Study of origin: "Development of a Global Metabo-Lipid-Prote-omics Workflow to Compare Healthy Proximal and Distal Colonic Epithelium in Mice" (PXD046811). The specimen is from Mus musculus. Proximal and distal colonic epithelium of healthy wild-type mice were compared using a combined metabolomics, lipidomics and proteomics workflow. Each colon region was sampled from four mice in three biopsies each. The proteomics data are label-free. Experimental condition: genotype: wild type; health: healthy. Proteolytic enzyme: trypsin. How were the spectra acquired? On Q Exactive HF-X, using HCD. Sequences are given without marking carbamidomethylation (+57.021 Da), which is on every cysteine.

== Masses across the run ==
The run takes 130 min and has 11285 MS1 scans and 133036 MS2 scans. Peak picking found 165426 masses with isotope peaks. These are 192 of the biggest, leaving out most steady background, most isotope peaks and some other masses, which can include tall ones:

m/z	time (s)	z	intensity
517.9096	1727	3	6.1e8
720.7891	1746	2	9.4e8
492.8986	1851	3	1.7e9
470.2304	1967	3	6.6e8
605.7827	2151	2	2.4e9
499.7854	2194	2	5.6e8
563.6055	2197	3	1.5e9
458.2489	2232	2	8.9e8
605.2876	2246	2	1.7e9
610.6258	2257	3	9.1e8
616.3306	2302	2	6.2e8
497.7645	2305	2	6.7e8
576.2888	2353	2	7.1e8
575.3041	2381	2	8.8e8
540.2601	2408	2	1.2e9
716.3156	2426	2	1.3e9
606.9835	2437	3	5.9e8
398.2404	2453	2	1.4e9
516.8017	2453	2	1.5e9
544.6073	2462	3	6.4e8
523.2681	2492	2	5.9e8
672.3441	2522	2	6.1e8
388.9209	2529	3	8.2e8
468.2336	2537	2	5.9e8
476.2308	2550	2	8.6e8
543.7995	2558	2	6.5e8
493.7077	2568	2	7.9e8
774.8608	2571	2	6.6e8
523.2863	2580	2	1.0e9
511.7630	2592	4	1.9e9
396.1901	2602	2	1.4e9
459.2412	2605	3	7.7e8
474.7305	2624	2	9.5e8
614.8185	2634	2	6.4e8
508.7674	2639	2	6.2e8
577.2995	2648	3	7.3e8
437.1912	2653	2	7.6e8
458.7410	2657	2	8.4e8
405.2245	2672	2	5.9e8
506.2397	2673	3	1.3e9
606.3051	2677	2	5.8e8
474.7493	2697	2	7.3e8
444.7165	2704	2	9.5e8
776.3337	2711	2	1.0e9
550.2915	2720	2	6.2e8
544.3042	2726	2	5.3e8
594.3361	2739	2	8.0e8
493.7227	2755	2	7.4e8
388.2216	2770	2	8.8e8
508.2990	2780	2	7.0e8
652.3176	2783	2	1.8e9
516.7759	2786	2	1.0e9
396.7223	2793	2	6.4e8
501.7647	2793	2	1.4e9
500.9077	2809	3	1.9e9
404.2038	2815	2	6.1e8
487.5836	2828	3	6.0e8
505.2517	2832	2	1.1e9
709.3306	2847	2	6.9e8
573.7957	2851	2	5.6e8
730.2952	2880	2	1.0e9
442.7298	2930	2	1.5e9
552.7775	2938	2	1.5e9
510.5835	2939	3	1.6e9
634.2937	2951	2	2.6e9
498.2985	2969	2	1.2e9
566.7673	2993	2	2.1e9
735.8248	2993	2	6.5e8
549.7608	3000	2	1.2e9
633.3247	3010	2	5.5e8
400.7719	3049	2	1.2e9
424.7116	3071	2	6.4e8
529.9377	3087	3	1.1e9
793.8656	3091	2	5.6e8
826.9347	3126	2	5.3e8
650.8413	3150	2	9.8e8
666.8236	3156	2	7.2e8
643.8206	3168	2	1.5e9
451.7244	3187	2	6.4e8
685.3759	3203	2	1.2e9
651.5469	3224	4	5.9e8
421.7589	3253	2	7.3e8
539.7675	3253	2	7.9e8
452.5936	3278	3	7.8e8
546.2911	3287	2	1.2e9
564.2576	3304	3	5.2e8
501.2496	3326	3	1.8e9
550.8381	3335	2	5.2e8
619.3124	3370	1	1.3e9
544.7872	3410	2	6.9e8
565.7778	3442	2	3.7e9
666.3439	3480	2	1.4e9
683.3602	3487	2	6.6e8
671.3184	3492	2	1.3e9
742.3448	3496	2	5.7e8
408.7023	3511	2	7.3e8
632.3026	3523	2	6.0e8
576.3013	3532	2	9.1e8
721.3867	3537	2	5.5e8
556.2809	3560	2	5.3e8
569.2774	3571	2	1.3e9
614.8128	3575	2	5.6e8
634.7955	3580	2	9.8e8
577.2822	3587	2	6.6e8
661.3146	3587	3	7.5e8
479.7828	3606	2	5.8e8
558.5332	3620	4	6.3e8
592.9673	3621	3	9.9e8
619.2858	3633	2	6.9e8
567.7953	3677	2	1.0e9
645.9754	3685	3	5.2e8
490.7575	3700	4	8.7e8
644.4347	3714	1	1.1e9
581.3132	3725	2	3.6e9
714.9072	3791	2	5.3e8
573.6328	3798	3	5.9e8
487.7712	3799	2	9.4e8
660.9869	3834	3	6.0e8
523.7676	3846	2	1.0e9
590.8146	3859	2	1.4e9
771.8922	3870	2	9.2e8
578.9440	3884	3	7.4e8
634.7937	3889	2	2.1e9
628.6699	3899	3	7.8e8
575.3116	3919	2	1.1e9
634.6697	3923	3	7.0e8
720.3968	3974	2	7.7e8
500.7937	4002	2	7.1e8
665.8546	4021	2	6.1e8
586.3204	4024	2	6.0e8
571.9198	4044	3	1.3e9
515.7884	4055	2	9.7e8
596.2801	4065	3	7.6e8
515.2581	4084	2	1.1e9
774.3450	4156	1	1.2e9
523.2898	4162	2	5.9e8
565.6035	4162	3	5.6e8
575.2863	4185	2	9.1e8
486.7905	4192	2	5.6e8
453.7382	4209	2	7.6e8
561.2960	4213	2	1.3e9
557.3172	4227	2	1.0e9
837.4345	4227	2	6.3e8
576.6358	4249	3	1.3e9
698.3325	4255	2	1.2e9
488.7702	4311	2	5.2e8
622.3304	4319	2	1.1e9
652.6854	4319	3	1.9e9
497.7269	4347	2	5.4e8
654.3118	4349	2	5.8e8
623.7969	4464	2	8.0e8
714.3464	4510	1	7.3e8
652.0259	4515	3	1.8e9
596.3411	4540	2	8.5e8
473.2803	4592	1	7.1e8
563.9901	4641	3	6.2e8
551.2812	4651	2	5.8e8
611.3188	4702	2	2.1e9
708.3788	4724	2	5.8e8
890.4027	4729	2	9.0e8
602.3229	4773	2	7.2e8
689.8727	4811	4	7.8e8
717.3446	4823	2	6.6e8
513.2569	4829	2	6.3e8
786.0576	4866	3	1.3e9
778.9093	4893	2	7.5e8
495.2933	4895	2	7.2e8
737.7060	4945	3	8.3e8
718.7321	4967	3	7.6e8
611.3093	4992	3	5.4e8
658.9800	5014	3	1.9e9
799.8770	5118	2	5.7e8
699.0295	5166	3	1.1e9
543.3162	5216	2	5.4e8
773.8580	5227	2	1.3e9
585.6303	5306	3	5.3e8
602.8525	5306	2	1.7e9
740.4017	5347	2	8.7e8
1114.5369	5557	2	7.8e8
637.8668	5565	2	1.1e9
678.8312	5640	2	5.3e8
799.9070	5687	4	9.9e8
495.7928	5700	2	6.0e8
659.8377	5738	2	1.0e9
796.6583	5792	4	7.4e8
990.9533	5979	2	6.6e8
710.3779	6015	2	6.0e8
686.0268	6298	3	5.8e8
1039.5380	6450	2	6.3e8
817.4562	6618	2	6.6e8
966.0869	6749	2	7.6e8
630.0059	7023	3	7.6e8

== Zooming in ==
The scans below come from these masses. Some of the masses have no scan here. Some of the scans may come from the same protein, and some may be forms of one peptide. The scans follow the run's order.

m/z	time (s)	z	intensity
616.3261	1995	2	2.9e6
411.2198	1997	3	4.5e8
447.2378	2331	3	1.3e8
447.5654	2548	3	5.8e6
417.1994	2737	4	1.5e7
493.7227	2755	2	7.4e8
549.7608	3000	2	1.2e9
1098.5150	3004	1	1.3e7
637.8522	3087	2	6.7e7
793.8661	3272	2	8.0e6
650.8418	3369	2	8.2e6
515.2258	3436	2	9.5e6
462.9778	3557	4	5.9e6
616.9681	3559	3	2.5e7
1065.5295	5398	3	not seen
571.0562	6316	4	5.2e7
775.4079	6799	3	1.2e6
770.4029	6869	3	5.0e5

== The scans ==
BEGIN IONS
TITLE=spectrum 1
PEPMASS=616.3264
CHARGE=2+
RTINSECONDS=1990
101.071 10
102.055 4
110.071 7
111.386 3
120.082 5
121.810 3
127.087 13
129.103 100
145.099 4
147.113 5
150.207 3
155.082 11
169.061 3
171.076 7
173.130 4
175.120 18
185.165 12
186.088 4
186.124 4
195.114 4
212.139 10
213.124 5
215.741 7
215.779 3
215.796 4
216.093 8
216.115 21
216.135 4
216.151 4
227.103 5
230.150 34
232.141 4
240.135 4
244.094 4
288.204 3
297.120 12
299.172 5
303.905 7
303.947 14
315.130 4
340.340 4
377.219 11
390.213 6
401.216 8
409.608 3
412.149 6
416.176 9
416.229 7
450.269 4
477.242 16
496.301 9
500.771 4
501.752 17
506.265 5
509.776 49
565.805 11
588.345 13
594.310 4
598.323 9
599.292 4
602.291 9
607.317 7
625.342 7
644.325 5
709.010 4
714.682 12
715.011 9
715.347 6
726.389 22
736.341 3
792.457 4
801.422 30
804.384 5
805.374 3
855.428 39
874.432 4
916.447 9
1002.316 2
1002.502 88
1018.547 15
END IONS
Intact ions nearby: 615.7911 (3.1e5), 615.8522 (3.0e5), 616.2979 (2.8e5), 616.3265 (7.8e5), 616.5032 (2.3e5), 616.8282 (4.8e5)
Ion assignments: 175.120 = y1 +R, 288.204 = y2 +L, 496.301 = y4 +HA, 625.342 = y5 +E, 726.389 = y6 +T, 855.428 = y7 +E, 1002.502 = y8 +F, 501.752 = y8++, 565.805 = y9++ +K, 230.150 = b2 +TK, 377.219 = b3 +F, 506.265 = b4 +E, 607.317 = b5 +T, 736.341 = b6 +E, 212.139 = b2-H2O, 213.124 = b2-NH3, 102.055 = E immonium, 110.071 = H immonium, 120.082 = F immonium
Candidate: TKFETEHALR (very strong, 99%)

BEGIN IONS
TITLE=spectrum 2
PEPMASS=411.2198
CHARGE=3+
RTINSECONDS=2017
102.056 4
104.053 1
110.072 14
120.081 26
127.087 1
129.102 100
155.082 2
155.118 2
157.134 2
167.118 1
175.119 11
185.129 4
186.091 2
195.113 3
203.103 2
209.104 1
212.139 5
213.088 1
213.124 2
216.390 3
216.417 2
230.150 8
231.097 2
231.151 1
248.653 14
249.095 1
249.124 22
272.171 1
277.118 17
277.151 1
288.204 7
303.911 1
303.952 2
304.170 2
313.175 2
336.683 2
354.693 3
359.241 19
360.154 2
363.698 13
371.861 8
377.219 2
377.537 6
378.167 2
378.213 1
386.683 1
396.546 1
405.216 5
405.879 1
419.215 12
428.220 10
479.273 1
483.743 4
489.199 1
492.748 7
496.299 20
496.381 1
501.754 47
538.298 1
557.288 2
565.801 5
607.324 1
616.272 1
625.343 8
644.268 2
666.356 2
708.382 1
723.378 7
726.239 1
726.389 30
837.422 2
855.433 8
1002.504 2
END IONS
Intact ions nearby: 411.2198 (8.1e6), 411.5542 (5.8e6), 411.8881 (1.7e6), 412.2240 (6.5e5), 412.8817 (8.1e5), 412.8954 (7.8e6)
The same neutral mass as scan 1, at another charge and at about the same time. The peaks in common include scan 1's y2, y4, y5, y6, y7, y8, y8++ and y9++.
Ion assignments: 175.119 = y1 +R, 288.204 = y2 +L, 359.241 = y3 +A, 496.299 = y4 +H, 248.653 = y4++, 625.343 = y5 +E, 313.175 = y5++, 726.389 = y6 +T, 363.698 = y6++, 855.433 = y7 +E, 428.220 = y7++, 1002.504 = y8 +F, 501.754 = y8++, 565.801 = y9++ +K, 377.537 = y9+++, 230.150 = b2 +TK, 377.219 = b3 +F, 479.273 = y4-NH3, 304.170 = y5-H2O++, 708.382 = y6-H2O, 354.693 = y6-H2O++, 837.422 = y7-H2O, 419.215 = y7-H2O++, 492.748 = y8-H2O++, 557.288 = y9-NH3++, 212.139 = b2-H2O, 213.124 = b2-NH3, 405.216 = prec-H2O+++, 157.134 = internal AL-CO, 185.129 = internal AL, 203.103 = internal ET-CO, 209.104 = internal HA, 213.088 = internal ET-H2O, 231.097 = internal ET, 249.124 = internal FE-CO, 277.118 = internal FE, 360.154 = internal FET-H2O, 378.167 = internal FET, 102.056 = E immonium, 110.072 = H immonium, 120.081 = F immonium, 231.151 = b2 13C
Candidate: TKFETEHALR (very strong, 99%)

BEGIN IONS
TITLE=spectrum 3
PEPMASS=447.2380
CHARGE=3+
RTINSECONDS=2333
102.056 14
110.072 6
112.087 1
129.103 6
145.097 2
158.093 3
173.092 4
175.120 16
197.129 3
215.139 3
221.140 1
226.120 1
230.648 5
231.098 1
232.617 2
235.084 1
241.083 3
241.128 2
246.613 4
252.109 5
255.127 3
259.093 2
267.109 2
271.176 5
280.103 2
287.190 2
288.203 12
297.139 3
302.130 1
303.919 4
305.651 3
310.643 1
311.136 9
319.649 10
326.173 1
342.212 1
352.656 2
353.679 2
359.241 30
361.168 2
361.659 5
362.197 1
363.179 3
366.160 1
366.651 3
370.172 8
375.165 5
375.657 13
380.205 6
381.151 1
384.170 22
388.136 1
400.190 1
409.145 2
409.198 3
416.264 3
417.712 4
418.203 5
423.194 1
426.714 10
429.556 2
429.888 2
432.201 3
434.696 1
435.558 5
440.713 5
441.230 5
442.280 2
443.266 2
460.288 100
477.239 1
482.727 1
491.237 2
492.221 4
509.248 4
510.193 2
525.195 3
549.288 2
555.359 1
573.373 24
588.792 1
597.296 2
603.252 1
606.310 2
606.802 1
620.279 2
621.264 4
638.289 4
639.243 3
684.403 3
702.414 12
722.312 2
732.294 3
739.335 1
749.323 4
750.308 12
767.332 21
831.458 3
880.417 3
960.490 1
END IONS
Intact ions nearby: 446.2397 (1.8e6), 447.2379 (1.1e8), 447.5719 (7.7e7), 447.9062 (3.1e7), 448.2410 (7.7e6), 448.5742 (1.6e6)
Ion assignments: 175.120 = y1 +R, 288.203 = y2 +L, 359.241 = y3 +A, 460.288 = y4 +T, 230.648 = y4++, 573.373 = y5 +I, 287.190 = y5++, 702.414 = y6 +E, 831.458 = y7 +E, 549.288 = y9++ +HE, 606.310 = y10++ +N, 380.205 = b3 +KNH, 509.248 = b4 +E, 255.127 = b4++, 638.289 = b5 +E, 319.649 = b5++, 767.332 = b6 +E, 384.170 = b6++, 880.417 = b7 +I, 440.713 = b7++, 491.237 = b8++ +T, 158.093 = y1-NH3, 271.176 = y2-NH3, 342.212 = y3-NH3, 442.280 = y4-H2O, 443.266 = y4-NH3, 555.359 = y5-H2O, 684.403 = y6-H2O, 597.296 = y10-H2O++, 226.120 = b2-NH3, 362.197 = b3-H2O, 363.179 = b3-NH3, 492.221 = b4-NH3, 246.613 = b4-NH3++, 620.279 = b5-H2O, 621.264 = b5-NH3, 310.643 = b5-H2O++, 311.136 = b5-NH3++, 749.323 = b6-H2O, 750.308 = b6-NH3, 375.165 = b6-H2O++, 375.657 = b6-NH3++, 432.201 = b7-NH3++, 482.727 = b8-NH3++, 739.335 = a6, 441.230 = prec-H2O+++, 145.097 = internal TA-CO, 173.092 = internal TA, 197.129 = internal IT-H2O, 215.139 = internal IT, 231.098 = internal EE-CO, 241.083 = internal EE-H2O, 252.109 = internal NH, 259.093 = internal EE, 267.109 = internal HE, 381.151 = internal NHE, 388.136 = internal EEE, 510.193 = internal NHEE, 525.195 = internal HEEE, 102.056 = E immonium, 110.072 = H immonium, 112.087 = R-NH3 immonium
Candidate: KNHEEEITALR (very strong, 99%)

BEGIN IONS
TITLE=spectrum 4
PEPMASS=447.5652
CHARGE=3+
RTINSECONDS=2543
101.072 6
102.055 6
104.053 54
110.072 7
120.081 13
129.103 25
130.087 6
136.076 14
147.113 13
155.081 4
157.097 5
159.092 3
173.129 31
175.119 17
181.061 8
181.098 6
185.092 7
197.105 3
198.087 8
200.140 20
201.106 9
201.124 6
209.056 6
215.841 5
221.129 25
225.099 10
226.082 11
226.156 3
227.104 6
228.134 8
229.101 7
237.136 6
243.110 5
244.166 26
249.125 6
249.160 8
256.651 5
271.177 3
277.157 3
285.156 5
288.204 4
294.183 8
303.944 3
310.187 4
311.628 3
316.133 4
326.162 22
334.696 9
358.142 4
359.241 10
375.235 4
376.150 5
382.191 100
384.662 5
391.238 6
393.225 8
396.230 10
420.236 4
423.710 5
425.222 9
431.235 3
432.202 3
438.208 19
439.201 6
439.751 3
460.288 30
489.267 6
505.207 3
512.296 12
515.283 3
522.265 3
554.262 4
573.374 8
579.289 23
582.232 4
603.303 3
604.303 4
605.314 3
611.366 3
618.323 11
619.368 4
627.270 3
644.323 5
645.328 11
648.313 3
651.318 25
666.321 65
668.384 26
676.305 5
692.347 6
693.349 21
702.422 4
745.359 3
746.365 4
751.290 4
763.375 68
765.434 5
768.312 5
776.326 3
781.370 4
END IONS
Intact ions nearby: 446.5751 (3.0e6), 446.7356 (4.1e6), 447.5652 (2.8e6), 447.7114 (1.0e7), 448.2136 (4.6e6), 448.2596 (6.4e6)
Relative to scan 3, this peptide measures about 0.98 Da heavier. Recurring here: scan 3's y1, y2, y3, y4, y5 and y6. Shifted by that mass, divided by the ion's charge: that scan's b6 to 768.312, b6++ to 384.662.
Ion assignments: 175.119 = y1 +R, 288.204 = y2 +L, 359.241 = y3 +A, 460.288 = y4 +T, 573.374 = y5 +I, 702.422 = y6 +E, 768.312 = b6, 384.662 = b6++, 271.177 = y2-NH3, 227.104 = b2-NH3, 311.628 = b5-NH3++, 751.290 = b6-NH3, 376.150 = b6-NH3++, 432.202 = b7-H2O++, 102.055 = E immonium, 110.072 = H immonium
Candidate: KN[+0.9840]HEEEITALR (strong, 85%)

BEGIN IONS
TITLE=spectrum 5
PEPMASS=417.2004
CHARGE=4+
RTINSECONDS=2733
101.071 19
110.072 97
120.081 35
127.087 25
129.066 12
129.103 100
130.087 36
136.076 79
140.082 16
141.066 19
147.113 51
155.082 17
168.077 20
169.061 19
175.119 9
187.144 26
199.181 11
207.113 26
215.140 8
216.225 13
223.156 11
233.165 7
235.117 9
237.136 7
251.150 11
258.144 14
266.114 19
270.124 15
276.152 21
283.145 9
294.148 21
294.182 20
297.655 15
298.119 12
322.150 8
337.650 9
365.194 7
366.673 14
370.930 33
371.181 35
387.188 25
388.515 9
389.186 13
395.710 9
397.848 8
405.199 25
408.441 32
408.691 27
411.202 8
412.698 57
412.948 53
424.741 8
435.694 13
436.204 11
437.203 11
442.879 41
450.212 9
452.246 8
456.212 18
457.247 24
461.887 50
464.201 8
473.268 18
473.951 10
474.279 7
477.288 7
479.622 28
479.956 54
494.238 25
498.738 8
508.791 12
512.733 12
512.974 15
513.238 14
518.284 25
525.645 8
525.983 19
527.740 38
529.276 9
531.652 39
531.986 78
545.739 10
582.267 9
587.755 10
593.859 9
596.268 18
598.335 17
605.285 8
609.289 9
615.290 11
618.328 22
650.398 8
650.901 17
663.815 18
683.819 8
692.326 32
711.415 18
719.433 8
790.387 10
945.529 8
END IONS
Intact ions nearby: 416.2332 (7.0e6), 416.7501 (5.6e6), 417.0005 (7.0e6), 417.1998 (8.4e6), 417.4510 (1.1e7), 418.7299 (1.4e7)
Ion assignments: 147.113 = y1 +K, 294.182 = y2 +F, 457.247 = y3 +Y, 297.655 = y4++ +H, 436.204 = y6++ +YN, 615.290 = y9++ +SRD, 663.815 = y10++ +P, 442.879 = y10+++, 692.326 = y11++ +G, 461.887 = y11+++, 494.238 = y12+++ +P, 370.930 = y12++++, 513.238 = y13+++ +G, 129.103 = y1-H2O, 130.087 = y1-NH3, 683.819 = y11-NH3++, 168.077 = b2-H2O, 169.061 = b2-NH3, 266.114 = b3-NH3, 322.150 = b4-H2O, 389.186 = b8-H2O++, 527.740 = b10-H2O++, 596.268 = b11-H2O++, 101.071 = a1, 412.698 = prec-H2O++++, 412.948 = prec-NH3++++, 127.087 = internal GP-CO, 155.082 = internal GP, 110.072 = H immonium, 120.081 = F immonium, 136.076 = Y immonium, 371.181 = y12++++ 13C
Candidate: QGPGPSRDYNHYFK (very strong, 99%)
Looks chimeric with: AGVHIKLPHLGKHEK [z=4] - 129.066 = b2, 365.194 = b4, 598.335 = y5, 711.415 = y6, 945.529 = y8

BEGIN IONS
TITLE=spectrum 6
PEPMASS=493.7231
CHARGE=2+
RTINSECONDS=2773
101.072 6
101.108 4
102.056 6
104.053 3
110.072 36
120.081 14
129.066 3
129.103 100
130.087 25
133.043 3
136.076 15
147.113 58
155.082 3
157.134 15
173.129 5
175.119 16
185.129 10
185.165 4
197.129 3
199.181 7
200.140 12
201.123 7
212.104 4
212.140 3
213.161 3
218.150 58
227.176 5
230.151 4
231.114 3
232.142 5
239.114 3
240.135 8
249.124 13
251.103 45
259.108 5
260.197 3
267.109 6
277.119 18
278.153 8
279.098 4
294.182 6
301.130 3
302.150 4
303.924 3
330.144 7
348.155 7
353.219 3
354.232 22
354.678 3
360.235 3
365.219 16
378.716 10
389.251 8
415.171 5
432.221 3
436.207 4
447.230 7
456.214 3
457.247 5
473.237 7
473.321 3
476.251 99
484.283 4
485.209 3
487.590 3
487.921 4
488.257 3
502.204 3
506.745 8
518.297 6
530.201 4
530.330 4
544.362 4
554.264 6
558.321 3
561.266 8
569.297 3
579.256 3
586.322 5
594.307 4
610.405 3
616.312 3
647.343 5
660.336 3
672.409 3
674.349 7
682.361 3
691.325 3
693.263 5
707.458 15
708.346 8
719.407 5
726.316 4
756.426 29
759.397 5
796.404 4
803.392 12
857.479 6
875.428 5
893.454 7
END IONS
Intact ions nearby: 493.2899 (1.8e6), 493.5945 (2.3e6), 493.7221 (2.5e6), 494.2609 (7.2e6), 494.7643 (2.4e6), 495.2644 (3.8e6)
Compared with scan 5, this peptide measures about 679.34 Da lighter. The peaks in common include scan 5's y1, y2, y3 and y6++.
Ion assignments: 147.113 = y1 +K, 294.182 = y2 +F, 457.247 = y3 +Y, 594.307 = y4 +H, 708.346 = y5 +N, 354.678 = y5++, 436.207 = y6++ +Y, 279.098 = b2 +DY, 530.201 = b4 +NH, 693.263 = b5 +Y, 129.103 = y1-H2O, 130.087 = y1-NH3, 691.325 = y5-NH3, 251.103 = a2, 502.204 = a4, 485.209 = prec-NH3++, 415.171 = internal YNH, 101.108 = K immonium, 110.072 = H immonium, 120.081 = F immonium, 136.076 = Y immonium
Candidate: DYNHYFK (very strong, 99%)

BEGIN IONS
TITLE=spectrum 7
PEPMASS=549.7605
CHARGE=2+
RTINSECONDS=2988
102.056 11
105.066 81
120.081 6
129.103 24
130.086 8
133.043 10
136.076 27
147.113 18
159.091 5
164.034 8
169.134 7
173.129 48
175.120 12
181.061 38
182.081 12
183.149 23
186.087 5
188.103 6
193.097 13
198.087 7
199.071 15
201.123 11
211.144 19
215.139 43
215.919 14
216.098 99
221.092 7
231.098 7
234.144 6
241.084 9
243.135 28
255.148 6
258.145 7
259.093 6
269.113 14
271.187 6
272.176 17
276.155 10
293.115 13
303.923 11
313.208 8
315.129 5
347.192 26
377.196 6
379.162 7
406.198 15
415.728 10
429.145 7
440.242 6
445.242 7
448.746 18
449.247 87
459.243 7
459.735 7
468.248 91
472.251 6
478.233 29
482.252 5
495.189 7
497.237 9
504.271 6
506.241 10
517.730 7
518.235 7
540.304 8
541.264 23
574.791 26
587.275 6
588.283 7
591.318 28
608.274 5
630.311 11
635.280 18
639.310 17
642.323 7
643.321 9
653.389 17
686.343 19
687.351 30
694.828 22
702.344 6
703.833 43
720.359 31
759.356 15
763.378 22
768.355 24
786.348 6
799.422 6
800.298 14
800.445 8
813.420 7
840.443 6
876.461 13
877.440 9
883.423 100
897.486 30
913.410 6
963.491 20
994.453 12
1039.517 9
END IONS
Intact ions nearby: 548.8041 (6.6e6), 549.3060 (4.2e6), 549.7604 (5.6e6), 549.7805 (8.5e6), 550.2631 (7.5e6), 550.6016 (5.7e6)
Ion assignments: 147.113 = y1 +K, 276.155 = y2 +E, 347.192 = y3 +A, 478.233 = y4 +M, 591.318 = y5 +I, 720.359 = y6 +E, 883.423 = y7 +Y, 506.241 = y8++ +Q, 216.098 = b2 +SQ, 379.162 = b3 +Y, 129.103 = y1-H2O, 130.086 = y1-NH3, 258.145 = y2-H2O, 702.344 = y6-H2O, 994.453 = y8-NH3, 497.237 = y8-H2O++, 198.087 = b2-H2O, 199.071 = b2-NH3, 188.103 = a2, 406.198 = internal YEI, 102.056 = E immonium, 136.076 = Y immonium
Candidate: SQYEIMAEK (very strong, 99%)
Looks chimeric with: LEEEGQSLKEEMAR [z=3] - 175.120 = y1, 243.135 = b2, 377.196 = y3, 635.280 = y5, 763.378 = y6, 876.461 = y7, 963.491 = y8

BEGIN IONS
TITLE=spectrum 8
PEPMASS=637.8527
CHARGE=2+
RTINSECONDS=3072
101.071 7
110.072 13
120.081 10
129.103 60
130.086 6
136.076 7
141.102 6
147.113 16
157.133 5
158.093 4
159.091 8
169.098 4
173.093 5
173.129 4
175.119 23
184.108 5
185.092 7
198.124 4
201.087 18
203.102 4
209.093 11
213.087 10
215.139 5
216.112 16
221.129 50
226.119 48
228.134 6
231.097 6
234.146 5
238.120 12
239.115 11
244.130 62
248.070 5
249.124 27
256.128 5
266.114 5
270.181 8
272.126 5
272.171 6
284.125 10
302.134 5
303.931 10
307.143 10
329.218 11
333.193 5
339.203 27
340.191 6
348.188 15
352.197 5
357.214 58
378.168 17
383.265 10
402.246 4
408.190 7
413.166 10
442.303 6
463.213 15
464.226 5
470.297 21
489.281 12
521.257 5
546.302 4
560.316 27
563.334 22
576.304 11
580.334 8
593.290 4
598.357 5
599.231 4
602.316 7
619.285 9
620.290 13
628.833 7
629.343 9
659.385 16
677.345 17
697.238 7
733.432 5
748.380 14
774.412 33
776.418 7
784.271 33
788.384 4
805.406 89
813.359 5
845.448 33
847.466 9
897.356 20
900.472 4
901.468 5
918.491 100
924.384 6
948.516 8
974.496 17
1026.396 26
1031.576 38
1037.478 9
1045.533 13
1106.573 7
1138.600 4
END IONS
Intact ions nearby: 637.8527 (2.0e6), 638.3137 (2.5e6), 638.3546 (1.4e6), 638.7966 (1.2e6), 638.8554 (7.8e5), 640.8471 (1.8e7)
Ion assignments: 147.113 = y1 +K, 234.146 = y2 +S, 348.188 = y3 +N, 463.213 = y4 +D, 576.304 = y5 +I, 677.345 = y6 +T, 748.380 = y7 +A, 805.406 = y8 +G, 918.491 = y9 +L, 1031.576 = y10 +I, 580.334 = y11++ +K, 244.130 = b2 +DK, 357.214 = b3 +I, 470.297 = b4 +L, 598.357 = b6 +GA, 129.103 = y1-H2O, 130.086 = y1-NH3, 788.384 = y8-NH3, 900.472 = y9-H2O, 901.468 = y9-NH3, 226.119 = b2-H2O, 339.203 = b3-H2O, 340.191 = b3-NH3, 329.218 = a3, 442.303 = a4, 629.343 = prec-NH3++, 173.093 = internal AT, 215.139 = internal TI
Candidate: DKILGATIDNSK (very strong, 99%)
Looks chimeric with: ETAEADVASLNR [z=2] - 175.119 = y1, 231.097 = b2, 302.134 = b3, 402.246 = y3, 489.281 = y4, 560.316 = y5, 659.385 = y6, 774.412 = y7, 845.448 = y8, 974.496 = y9, 1045.533 = y10

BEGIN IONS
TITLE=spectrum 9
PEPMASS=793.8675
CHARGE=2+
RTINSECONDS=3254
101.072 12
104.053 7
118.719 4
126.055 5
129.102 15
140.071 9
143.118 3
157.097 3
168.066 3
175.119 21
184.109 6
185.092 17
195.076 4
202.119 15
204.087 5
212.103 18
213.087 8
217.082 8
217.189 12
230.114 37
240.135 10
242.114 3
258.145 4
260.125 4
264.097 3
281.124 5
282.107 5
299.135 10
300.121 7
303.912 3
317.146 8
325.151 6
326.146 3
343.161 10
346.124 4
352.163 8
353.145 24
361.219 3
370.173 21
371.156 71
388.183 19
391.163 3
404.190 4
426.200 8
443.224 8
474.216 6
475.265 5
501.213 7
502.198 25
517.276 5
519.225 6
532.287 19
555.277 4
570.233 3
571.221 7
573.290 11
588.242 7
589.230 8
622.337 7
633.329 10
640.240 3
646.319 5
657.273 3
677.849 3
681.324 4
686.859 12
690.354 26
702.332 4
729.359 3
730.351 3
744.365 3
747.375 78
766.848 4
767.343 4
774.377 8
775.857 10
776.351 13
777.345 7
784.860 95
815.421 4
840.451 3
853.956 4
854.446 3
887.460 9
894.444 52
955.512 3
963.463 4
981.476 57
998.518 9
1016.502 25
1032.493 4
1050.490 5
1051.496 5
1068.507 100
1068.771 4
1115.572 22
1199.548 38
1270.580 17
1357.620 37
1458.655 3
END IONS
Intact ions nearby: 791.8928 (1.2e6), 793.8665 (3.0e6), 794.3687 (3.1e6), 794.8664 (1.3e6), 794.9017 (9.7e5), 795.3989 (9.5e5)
Ion assignments: 175.119 = y1 +R, 361.219 = y3 +SV, 475.265 = y5 +GG, 532.287 = y6 +G, 633.329 = y7 +T, 690.354 = y8 +G, 747.375 = y9 +G, 894.444 = y10 +F, 981.476 = y11 +S, 1068.507 = y12 +S, 1199.548 = y13 +M, 1270.580 = y14 +A, 1357.620 = y15 +S, 1458.655 = y16 +T, 230.114 = b2 +QT, 317.146 = b3 +S, 388.183 = b4 +A, 519.225 = b5 +M, 729.359 = y9-H2O, 730.351 = y9-NH3, 963.463 = y11-H2O, 1050.490 = y12-H2O, 212.103 = b2-H2O, 213.087 = b2-NH3, 299.135 = b3-H2O, 300.121 = b3-NH3, 370.173 = b4-H2O, 371.156 = b4-NH3, 501.213 = b5-H2O, 502.198 = b5-NH3, 588.242 = b6-H2O, 589.230 = b6-NH3, 101.072 = a1, 202.119 = a2, 784.860 = prec-H2O++, 242.114 = internal TSA-H2O, 260.125 = internal TSA, 391.163 = internal TSAM, 104.053 = M immonium, 1051.496 = y12-H2O 13C
Candidate: QTSAMSSFGGTGGGSVR (very strong, 99%)

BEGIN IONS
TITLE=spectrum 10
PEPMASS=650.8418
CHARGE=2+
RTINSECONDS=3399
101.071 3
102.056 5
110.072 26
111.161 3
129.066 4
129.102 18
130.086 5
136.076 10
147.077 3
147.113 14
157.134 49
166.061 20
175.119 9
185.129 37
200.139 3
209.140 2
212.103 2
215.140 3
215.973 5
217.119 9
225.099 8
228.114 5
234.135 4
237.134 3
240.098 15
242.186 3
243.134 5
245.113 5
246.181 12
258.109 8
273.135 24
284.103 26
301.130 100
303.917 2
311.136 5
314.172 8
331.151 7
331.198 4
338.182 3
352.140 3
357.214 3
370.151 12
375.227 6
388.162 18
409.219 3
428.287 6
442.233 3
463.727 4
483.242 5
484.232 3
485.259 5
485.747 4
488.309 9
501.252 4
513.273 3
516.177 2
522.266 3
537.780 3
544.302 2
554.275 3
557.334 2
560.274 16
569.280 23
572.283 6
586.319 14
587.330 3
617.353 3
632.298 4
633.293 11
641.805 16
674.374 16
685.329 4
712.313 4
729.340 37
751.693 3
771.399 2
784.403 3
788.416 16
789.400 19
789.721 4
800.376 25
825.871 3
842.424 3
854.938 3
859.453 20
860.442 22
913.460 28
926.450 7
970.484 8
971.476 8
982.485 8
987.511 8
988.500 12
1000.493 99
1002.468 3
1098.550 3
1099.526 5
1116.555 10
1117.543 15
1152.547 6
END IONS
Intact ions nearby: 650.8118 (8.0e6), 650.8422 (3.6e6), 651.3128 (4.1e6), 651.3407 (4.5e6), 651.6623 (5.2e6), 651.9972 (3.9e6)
Ion assignments: 147.113 = y1 +K, 246.181 = y2 +V, 375.227 = y3 +E, 488.309 = y4 +L, 617.353 = y5 +E, 674.374 = y6 +G, 788.416 = y7 +N, 859.453 = y8 +A, 987.511 = y9 +Q, 1116.555 = y10 +E, 185.129 = b2 +AL, 314.172 = b3 +E, 442.233 = b4 +Q, 129.102 = y1-H2O, 130.086 = y1-NH3, 357.214 = y3-H2O, 842.424 = y8-NH3, 970.484 = y9-NH3, 485.259 = y9-H2O++, 485.747 = y9-NH3++, 1098.550 = y10-H2O, 1099.526 = y10-NH3, 157.134 = a2, 101.071 = Q immonium, 102.056 = E immonium
Candidate: ALEQANGELEVK (very strong, 99%)
Looks chimeric with: YHSLAPMYYR [z=2] - 175.119 = y1, 301.130 = b2, 338.182 = y2, 388.162 = b3, 572.283 = b5, 729.340 = y5, 800.376 = b7, 913.460 = y7, 1000.493 = y8

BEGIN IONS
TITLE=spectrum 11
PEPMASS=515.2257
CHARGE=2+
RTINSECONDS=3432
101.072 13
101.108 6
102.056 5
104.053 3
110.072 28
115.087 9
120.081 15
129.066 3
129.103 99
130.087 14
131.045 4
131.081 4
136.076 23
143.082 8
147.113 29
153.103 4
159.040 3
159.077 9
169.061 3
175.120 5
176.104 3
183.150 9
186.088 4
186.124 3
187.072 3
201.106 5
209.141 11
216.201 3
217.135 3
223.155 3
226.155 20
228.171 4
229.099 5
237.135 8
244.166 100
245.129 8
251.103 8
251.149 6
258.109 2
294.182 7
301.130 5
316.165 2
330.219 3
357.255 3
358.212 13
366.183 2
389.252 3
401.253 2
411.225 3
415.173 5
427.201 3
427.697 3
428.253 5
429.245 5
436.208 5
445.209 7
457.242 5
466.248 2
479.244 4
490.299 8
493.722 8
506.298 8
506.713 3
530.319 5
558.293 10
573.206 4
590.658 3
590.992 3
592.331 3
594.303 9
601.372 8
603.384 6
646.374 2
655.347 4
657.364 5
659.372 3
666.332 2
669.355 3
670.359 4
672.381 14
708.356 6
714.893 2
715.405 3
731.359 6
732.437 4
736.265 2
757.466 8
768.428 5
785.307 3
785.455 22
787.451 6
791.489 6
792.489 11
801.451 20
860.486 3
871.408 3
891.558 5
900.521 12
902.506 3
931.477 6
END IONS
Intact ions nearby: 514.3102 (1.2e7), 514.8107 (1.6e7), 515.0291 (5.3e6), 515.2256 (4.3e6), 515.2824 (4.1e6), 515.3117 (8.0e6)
Against scan 6, the neutral mass is about 43.01 Da heavier. Recurring here: that scan's y1, y2, y3, y4, y5 and y6++. Moved by the same mass: that scan's b4 to 573.206, b5 to 736.265.
Ion assignments: 147.113 = y1 +K, 294.182 = y2 +F, 457.242 = y3 +Y, 594.303 = y4 +H, 708.356 = y5 +N, 871.408 = y6 +Y, 436.208 = y6++, 159.040 = b1 +[+43.0058]-D, 573.206 = b4 +YNH, 736.265 = b5 +Y, 129.103 = y1-H2O, 130.087 = y1-NH3, 427.697 = y6-NH3++, 131.045 = a1, 506.713 = prec-NH3++, 101.108 = K immonium, 110.072 = H immonium, 120.081 = F immonium, 136.076 = Y immonium
Candidate: [+43.0058]-DYNHYFK (moderate, 70%)

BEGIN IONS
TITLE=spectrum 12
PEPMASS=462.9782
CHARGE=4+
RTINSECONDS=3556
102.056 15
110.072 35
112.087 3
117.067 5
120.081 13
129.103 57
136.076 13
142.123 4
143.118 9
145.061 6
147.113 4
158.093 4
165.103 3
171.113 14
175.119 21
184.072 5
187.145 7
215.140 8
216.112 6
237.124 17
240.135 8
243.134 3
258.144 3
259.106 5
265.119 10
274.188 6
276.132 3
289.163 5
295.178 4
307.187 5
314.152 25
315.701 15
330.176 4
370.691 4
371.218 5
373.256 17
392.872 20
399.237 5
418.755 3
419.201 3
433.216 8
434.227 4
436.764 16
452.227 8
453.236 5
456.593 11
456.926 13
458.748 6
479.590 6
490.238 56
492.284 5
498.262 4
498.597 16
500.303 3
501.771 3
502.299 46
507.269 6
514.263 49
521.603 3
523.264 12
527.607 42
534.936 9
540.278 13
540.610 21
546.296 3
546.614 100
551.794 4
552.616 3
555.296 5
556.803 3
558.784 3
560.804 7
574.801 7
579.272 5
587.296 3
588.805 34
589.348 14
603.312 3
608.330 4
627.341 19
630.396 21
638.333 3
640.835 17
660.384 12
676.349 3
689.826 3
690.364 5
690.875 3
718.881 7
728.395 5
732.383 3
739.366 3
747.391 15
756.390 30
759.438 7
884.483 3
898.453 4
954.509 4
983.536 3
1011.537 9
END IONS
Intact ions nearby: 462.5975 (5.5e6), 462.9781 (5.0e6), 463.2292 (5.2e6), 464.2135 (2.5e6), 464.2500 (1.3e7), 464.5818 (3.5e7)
Ion assignments: 175.119 = y1 +R, 289.163 = y3 +GG, 433.216 = y5 +GS, 490.238 = y6 +G, 314.152 = y7++ +H, 370.691 = y8++ +I, 689.826 = y13++, 739.366 = y14++ +V, 579.272 = y18+++, 171.113 = b2 +IG, 258.144 = b3 +S, 158.093 = y1-NH3, 640.835 = y13-H3PO4++, 690.364 = y14-H3PO4++, 718.881 = y15-H3PO4++, 747.391 = y16-H3PO4++, 240.135 = b3-H2O, 1011.537 = b11-H3PO4, 143.118 = a2, 259.106 = internal GSGG, 110.072 = H immonium, 112.087 = R-NH3 immonium, 120.081 = F immonium
Candidate: IGSGGVFRAPS[+79.9663]IHGGSGGR (strong, 85%)

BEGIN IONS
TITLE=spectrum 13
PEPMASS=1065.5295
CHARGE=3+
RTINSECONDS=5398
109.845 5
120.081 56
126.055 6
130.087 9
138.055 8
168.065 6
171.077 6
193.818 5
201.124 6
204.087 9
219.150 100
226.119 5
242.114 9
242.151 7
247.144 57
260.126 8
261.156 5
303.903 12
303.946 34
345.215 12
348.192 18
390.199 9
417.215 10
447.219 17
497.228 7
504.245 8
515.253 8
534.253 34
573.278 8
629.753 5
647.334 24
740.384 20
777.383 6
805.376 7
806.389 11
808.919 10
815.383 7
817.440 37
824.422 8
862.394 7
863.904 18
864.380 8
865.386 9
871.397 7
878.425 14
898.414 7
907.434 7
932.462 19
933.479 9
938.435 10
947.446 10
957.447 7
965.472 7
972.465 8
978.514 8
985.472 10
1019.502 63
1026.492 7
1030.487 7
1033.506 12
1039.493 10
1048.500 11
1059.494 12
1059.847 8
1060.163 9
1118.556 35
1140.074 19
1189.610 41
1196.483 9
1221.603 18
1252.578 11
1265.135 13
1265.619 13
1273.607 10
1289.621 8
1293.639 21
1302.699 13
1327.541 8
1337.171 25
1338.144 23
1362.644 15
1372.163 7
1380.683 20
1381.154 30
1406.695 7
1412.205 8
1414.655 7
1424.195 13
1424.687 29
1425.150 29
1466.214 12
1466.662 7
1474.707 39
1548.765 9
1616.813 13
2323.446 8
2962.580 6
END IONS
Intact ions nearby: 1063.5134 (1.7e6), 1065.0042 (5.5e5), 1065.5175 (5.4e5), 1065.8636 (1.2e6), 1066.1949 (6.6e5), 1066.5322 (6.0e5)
Ion assignments: 390.199 = y3 +NEK, 447.219 = y4 +G, 534.253 = y5 +S, 647.334 = y6 +L, 817.440 = y8 +GL, 932.462 = y9 +D, 1019.502 = y10 +S, 1118.556 = y11 +V, 1189.610 = y12 +A, 1302.699 = y13 +L, 1140.074 = y24++, 1221.603 = y25++ +Y, 1265.135 = y26++ +S, 1293.639 = y27++ +G, 1337.171 = y28++ +S, 1380.683 = y29++ +S, 1424.195 = y30++ +S, 1474.707 = y31++ +T, 247.144 = b2 +FV, 348.192 = b3 +T, 130.087 = y1-NH3, 1372.163 = y29-NH3++, 1466.214 = y31-NH3++, 417.215 = b4-H2O, 504.245 = b5-H2O, 815.383 = b17-H2O++, 938.435 = b20-NH3++, 1030.487 = b22-NH3++, 1265.619 = b27-H2O++, 219.150 = a2, 1059.847 = prec-NH3+++, 201.124 = internal VT, 120.081 = F immonium, 1424.687 = y30++ 13C
Candidate: FVTSSSGSYGGVR[+14.0157]GGSFSGTLAVSDGLLSGNEK (moderate, 75%)

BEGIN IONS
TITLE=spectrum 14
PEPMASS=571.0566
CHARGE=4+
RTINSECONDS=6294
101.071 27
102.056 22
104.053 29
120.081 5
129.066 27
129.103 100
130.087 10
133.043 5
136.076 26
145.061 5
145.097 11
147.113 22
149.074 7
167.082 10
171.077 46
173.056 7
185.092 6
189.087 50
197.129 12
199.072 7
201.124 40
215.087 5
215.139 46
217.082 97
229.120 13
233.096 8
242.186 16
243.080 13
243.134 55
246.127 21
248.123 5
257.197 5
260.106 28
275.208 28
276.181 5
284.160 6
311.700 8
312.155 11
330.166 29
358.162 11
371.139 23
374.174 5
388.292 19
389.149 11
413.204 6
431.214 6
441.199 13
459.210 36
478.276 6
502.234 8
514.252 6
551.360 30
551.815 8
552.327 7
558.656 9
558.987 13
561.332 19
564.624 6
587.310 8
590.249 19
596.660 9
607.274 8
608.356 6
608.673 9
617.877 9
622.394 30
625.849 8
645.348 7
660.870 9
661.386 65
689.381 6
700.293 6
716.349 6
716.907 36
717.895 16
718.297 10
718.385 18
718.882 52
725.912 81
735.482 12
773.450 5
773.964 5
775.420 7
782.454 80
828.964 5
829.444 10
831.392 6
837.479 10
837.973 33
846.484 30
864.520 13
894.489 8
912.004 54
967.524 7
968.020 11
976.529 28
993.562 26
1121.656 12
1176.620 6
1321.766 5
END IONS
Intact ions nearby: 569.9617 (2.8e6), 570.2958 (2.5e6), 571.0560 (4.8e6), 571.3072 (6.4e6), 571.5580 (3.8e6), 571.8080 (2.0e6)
Ion assignments: 147.113 = y1 +K, 275.208 = y2 +K, 388.292 = y3 +L, 551.360 = y4 +Y, 276.181 = y4++, 622.394 = y5 +A, 311.700 = y5++, 735.482 = y6 +L, 864.520 = y7 +E, 993.562 = y8 +E, 1121.656 = y9 +K, 561.332 = y9++, 617.877 = y10++ +L, 1321.766 = y11 +S, 661.386 = y11++, 725.912 = y12++ +E, 782.454 = y13++ +I, 846.484 = y14++ +Q, 912.004 = y15++ +M, 976.529 = y16++ +E, 217.082 = b2 +TD, 330.166 = b3 +L, 459.210 = b4 +E, 590.249 = b5 +M, 831.392 = b7 +QI, 129.103 = y1-H2O, 130.087 = y1-NH3, 257.197 = y2-H2O, 552.327 = y9-H2O++, 716.907 = y12-H2O++, 773.450 = y13-H2O++, 837.479 = y14-H2O++, 837.973 = y14-NH3++, 967.524 = y16-H2O++, 968.020 = y16-NH3++, 199.072 = b2-H2O, 312.155 = b3-H2O, 441.199 = b4-H2O, 700.293 = b6-H2O, 189.087 = a2, 431.214 = a4, 201.124 = internal SL, 215.139 = internal LE-CO, 229.120 = internal DL, 242.186 = internal LK, 243.134 = internal LE, 260.106 = internal MQ, 358.162 = internal DLE, 371.139 = internal EMQ-H2O, 374.174 = internal LEM, 389.149 = internal EMQ, 502.234 = internal LEMQ, 101.071 = Q immonium, 102.056 = E immonium, 104.053 = M immonium, 136.076 = Y immonium
Candidate: TDLEMQIESLKEELAYLKK (very strong, 99%)

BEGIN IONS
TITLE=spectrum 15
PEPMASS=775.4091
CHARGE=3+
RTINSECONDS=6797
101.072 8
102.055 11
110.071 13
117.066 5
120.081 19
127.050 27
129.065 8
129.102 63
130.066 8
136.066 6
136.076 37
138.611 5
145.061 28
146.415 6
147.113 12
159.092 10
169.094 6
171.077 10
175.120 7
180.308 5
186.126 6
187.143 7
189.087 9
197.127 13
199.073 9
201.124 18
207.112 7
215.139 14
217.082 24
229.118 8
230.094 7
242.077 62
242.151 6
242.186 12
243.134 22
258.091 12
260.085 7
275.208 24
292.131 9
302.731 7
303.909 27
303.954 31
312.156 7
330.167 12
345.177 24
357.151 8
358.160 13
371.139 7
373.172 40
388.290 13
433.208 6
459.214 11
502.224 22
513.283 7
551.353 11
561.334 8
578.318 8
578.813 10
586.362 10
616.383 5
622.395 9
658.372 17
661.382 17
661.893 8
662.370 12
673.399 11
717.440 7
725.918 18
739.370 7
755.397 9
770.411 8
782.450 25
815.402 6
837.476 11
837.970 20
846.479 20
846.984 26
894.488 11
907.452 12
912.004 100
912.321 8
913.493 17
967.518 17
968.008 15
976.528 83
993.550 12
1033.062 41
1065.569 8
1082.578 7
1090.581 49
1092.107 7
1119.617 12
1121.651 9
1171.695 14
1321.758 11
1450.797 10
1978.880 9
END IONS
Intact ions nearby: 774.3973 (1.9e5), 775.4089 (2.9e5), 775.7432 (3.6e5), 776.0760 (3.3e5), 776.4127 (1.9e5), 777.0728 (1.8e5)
Compared with scan 14, the neutral mass is about 43.01 Da heavier. The peaks in common include scan 14's y9++, y11, y11++, y12++, y13++, y14++, y15++ and y16++. Moved by the same mass: that scan's b2 to 260.085, b3 to 373.172, b4 to 502.224.
Ion assignments: 147.113 = y1 +K, 275.208 = y2 +K, 388.290 = y3 +L, 551.353 = y4 +Y, 622.395 = y5 +A, 993.550 = y8 +EEL, 1121.651 = y9 +K, 561.334 = y9++, 1321.758 = y11 +SL, 661.382 = y11++, 1450.797 = y12 +E, 725.918 = y12++, 782.450 = y13++ +I, 846.479 = y14++ +Q, 912.004 = y15++ +M, 976.528 = y16++ +E, 1033.062 = y17++ +L, 1090.581 = y18++ +D, 145.061 = b1 +[+43.0058]-T, 260.085 = b2 +D, 373.172 = b3 +L, 502.224 = b4 +E, 129.102 = y1-H2O, 837.476 = y14-H2O++, 837.970 = y14-NH3++, 967.518 = y16-H2O++, 968.008 = y16-NH3++, 242.077 = b2-H2O, 117.066 = a1, 345.177 = a3, 189.087 = internal ES-CO, 199.073 = internal ES-H2O, 201.124 = internal SL, 215.139 = internal LE-CO, 217.082 = internal ES, 229.118 = internal DL, 242.151 = internal QI, 242.186 = internal LK, 243.134 = internal LE, 312.156 = internal IES-H2O, 330.167 = internal IES, 358.160 = internal DLE, 101.072 = Q immonium, 102.055 = E immonium, 136.076 = Y immonium, 846.984 = y14++ 13C
Candidate: [+43.0058]-TDLEMQIESLKEELAYLKK (strong, 85%)

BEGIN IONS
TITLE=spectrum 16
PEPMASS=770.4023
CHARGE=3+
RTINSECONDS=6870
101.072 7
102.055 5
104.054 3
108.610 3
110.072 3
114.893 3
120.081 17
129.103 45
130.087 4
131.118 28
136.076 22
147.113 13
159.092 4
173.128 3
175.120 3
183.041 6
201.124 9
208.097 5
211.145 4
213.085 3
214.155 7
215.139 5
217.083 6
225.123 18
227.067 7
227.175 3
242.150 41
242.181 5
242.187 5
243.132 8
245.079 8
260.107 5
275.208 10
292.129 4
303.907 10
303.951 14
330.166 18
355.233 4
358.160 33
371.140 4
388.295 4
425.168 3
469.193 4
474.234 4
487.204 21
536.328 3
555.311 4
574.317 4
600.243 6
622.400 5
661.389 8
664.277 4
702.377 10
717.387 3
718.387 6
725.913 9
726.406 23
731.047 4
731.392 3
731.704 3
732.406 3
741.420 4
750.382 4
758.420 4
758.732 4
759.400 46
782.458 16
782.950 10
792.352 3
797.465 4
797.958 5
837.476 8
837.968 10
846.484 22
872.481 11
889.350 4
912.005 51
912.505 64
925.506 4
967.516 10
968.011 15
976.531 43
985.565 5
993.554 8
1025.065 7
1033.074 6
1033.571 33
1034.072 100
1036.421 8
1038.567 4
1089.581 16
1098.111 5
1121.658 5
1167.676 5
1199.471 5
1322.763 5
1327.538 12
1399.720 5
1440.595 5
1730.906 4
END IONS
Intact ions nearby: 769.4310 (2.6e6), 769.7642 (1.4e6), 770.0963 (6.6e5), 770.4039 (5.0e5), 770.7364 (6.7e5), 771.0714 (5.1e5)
Relative to scan 14, this peptide measures about 27.99 Da heavier. Shared peaks include scan 14's y8, y9, y11++, y12++, y13++, y14++, y15++ and y16++. Moved by the same mass: that scan's b3 to 358.160, b4 to 487.204.
Ion assignments: 147.113 = y1 +K, 275.208 = y2 +K, 388.295 = y3 +L, 622.400 = y5 +AY, 993.554 = y8 +EEL, 1121.658 = y9 +K, 661.389 = y11++ +SL, 725.913 = y12++ +E, 782.458 = y13++ +I, 846.484 = y14++ +Q, 912.005 = y15++ +M, 976.531 = y16++ +E, 1033.074 = y17++ +L, 245.079 = b2 +[+27.9949]-TD, 358.160 = b3 +L, 487.204 = b4 +E, 129.103 = y1-H2O, 130.087 = y1-NH3, 717.387 = y12-NH3++, 837.476 = y14-H2O++, 837.968 = y14-NH3++, 967.516 = y16-H2O++, 968.011 = y16-NH3++, 227.067 = b2-H2O, 469.193 = b4-H2O, 600.243 = b5-H2O, 102.055 = a1, 217.083 = a2, 330.166 = a3, 101.072 = Q immonium, 104.054 = M immonium, 136.076 = Y immonium, 912.505 = y15++ 13C
Candidate: [+27.9949]-TDLEMQIESLKEELAYLKK (moderate, 70%)

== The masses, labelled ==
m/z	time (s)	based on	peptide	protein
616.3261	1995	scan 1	TKFETEHALR	Krt19 (or a close relative)
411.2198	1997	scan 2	TKFETEHALR	Krt19 (or a close relative)
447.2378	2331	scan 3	KNHEEEITALR	Krt19 (or a close relative)
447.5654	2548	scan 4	KN[+0.9840]HEEEITALR	Krt19 (or a close relative)
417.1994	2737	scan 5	QGPGPSRDYNHYFK	Krt19 (or a close relative)
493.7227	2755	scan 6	DYNHYFK	Krt19 (or a close relative)
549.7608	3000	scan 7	SQYEIMAEK	Krt19 (or a close relative)
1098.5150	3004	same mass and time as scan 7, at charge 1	SQYEIMAEK	Krt19 (or a close relative)
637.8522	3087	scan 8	DKILGATIDNSK	Krt19 (or a close relative)
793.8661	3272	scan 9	QTSAMSSFGGTGGGSVR	Krt19 (or a close relative)
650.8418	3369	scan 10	ALEQANGELEVK	Krt19 (or a close relative)
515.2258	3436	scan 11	[+43.0058]-DYNHYFK (uncertain)	Krt19 (or a close relative), if the peptide is right
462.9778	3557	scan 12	IGSGGVFRAPS[+79.9663]IHGGSGGR	Krt19 (or a close relative)
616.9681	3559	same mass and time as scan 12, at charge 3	IGSGGVFRAPS[+79.9663]IHGGSGGR	Krt19 (or a close relative)
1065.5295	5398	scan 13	FVTSSSGSYGGVR[+14.0157]GGSFSGTLAVSDGLLSGNEK (uncertain)	Krt19 (or a close relative), if the peptide is right
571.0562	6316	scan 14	TDLEMQIESLKEELAYLKK	Krt19 (or a close relative)
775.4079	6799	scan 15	[+43.0058]-TDLEMQIESLKEELAYLKK	Krt19 (or a close relative)
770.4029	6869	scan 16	[+27.9949]-TDLEMQIESLKEELAYLKK (uncertain)	Krt19 (or a close relative), if the peptide is right

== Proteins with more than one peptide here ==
- Scans 1, 2, 3, 4, 5, 6, 7, 8, 9, 10, 12, 14 and 15: 10 peptides of Keratin, type I cytoskeletal 19 (Krt19, P19001). These scans cover residues 8-43, 103-114, 122-135, 142-153, 170-179, 201-229 and 257-265 of its 403 residues. Scans 11, 13 and 16 may belong here too.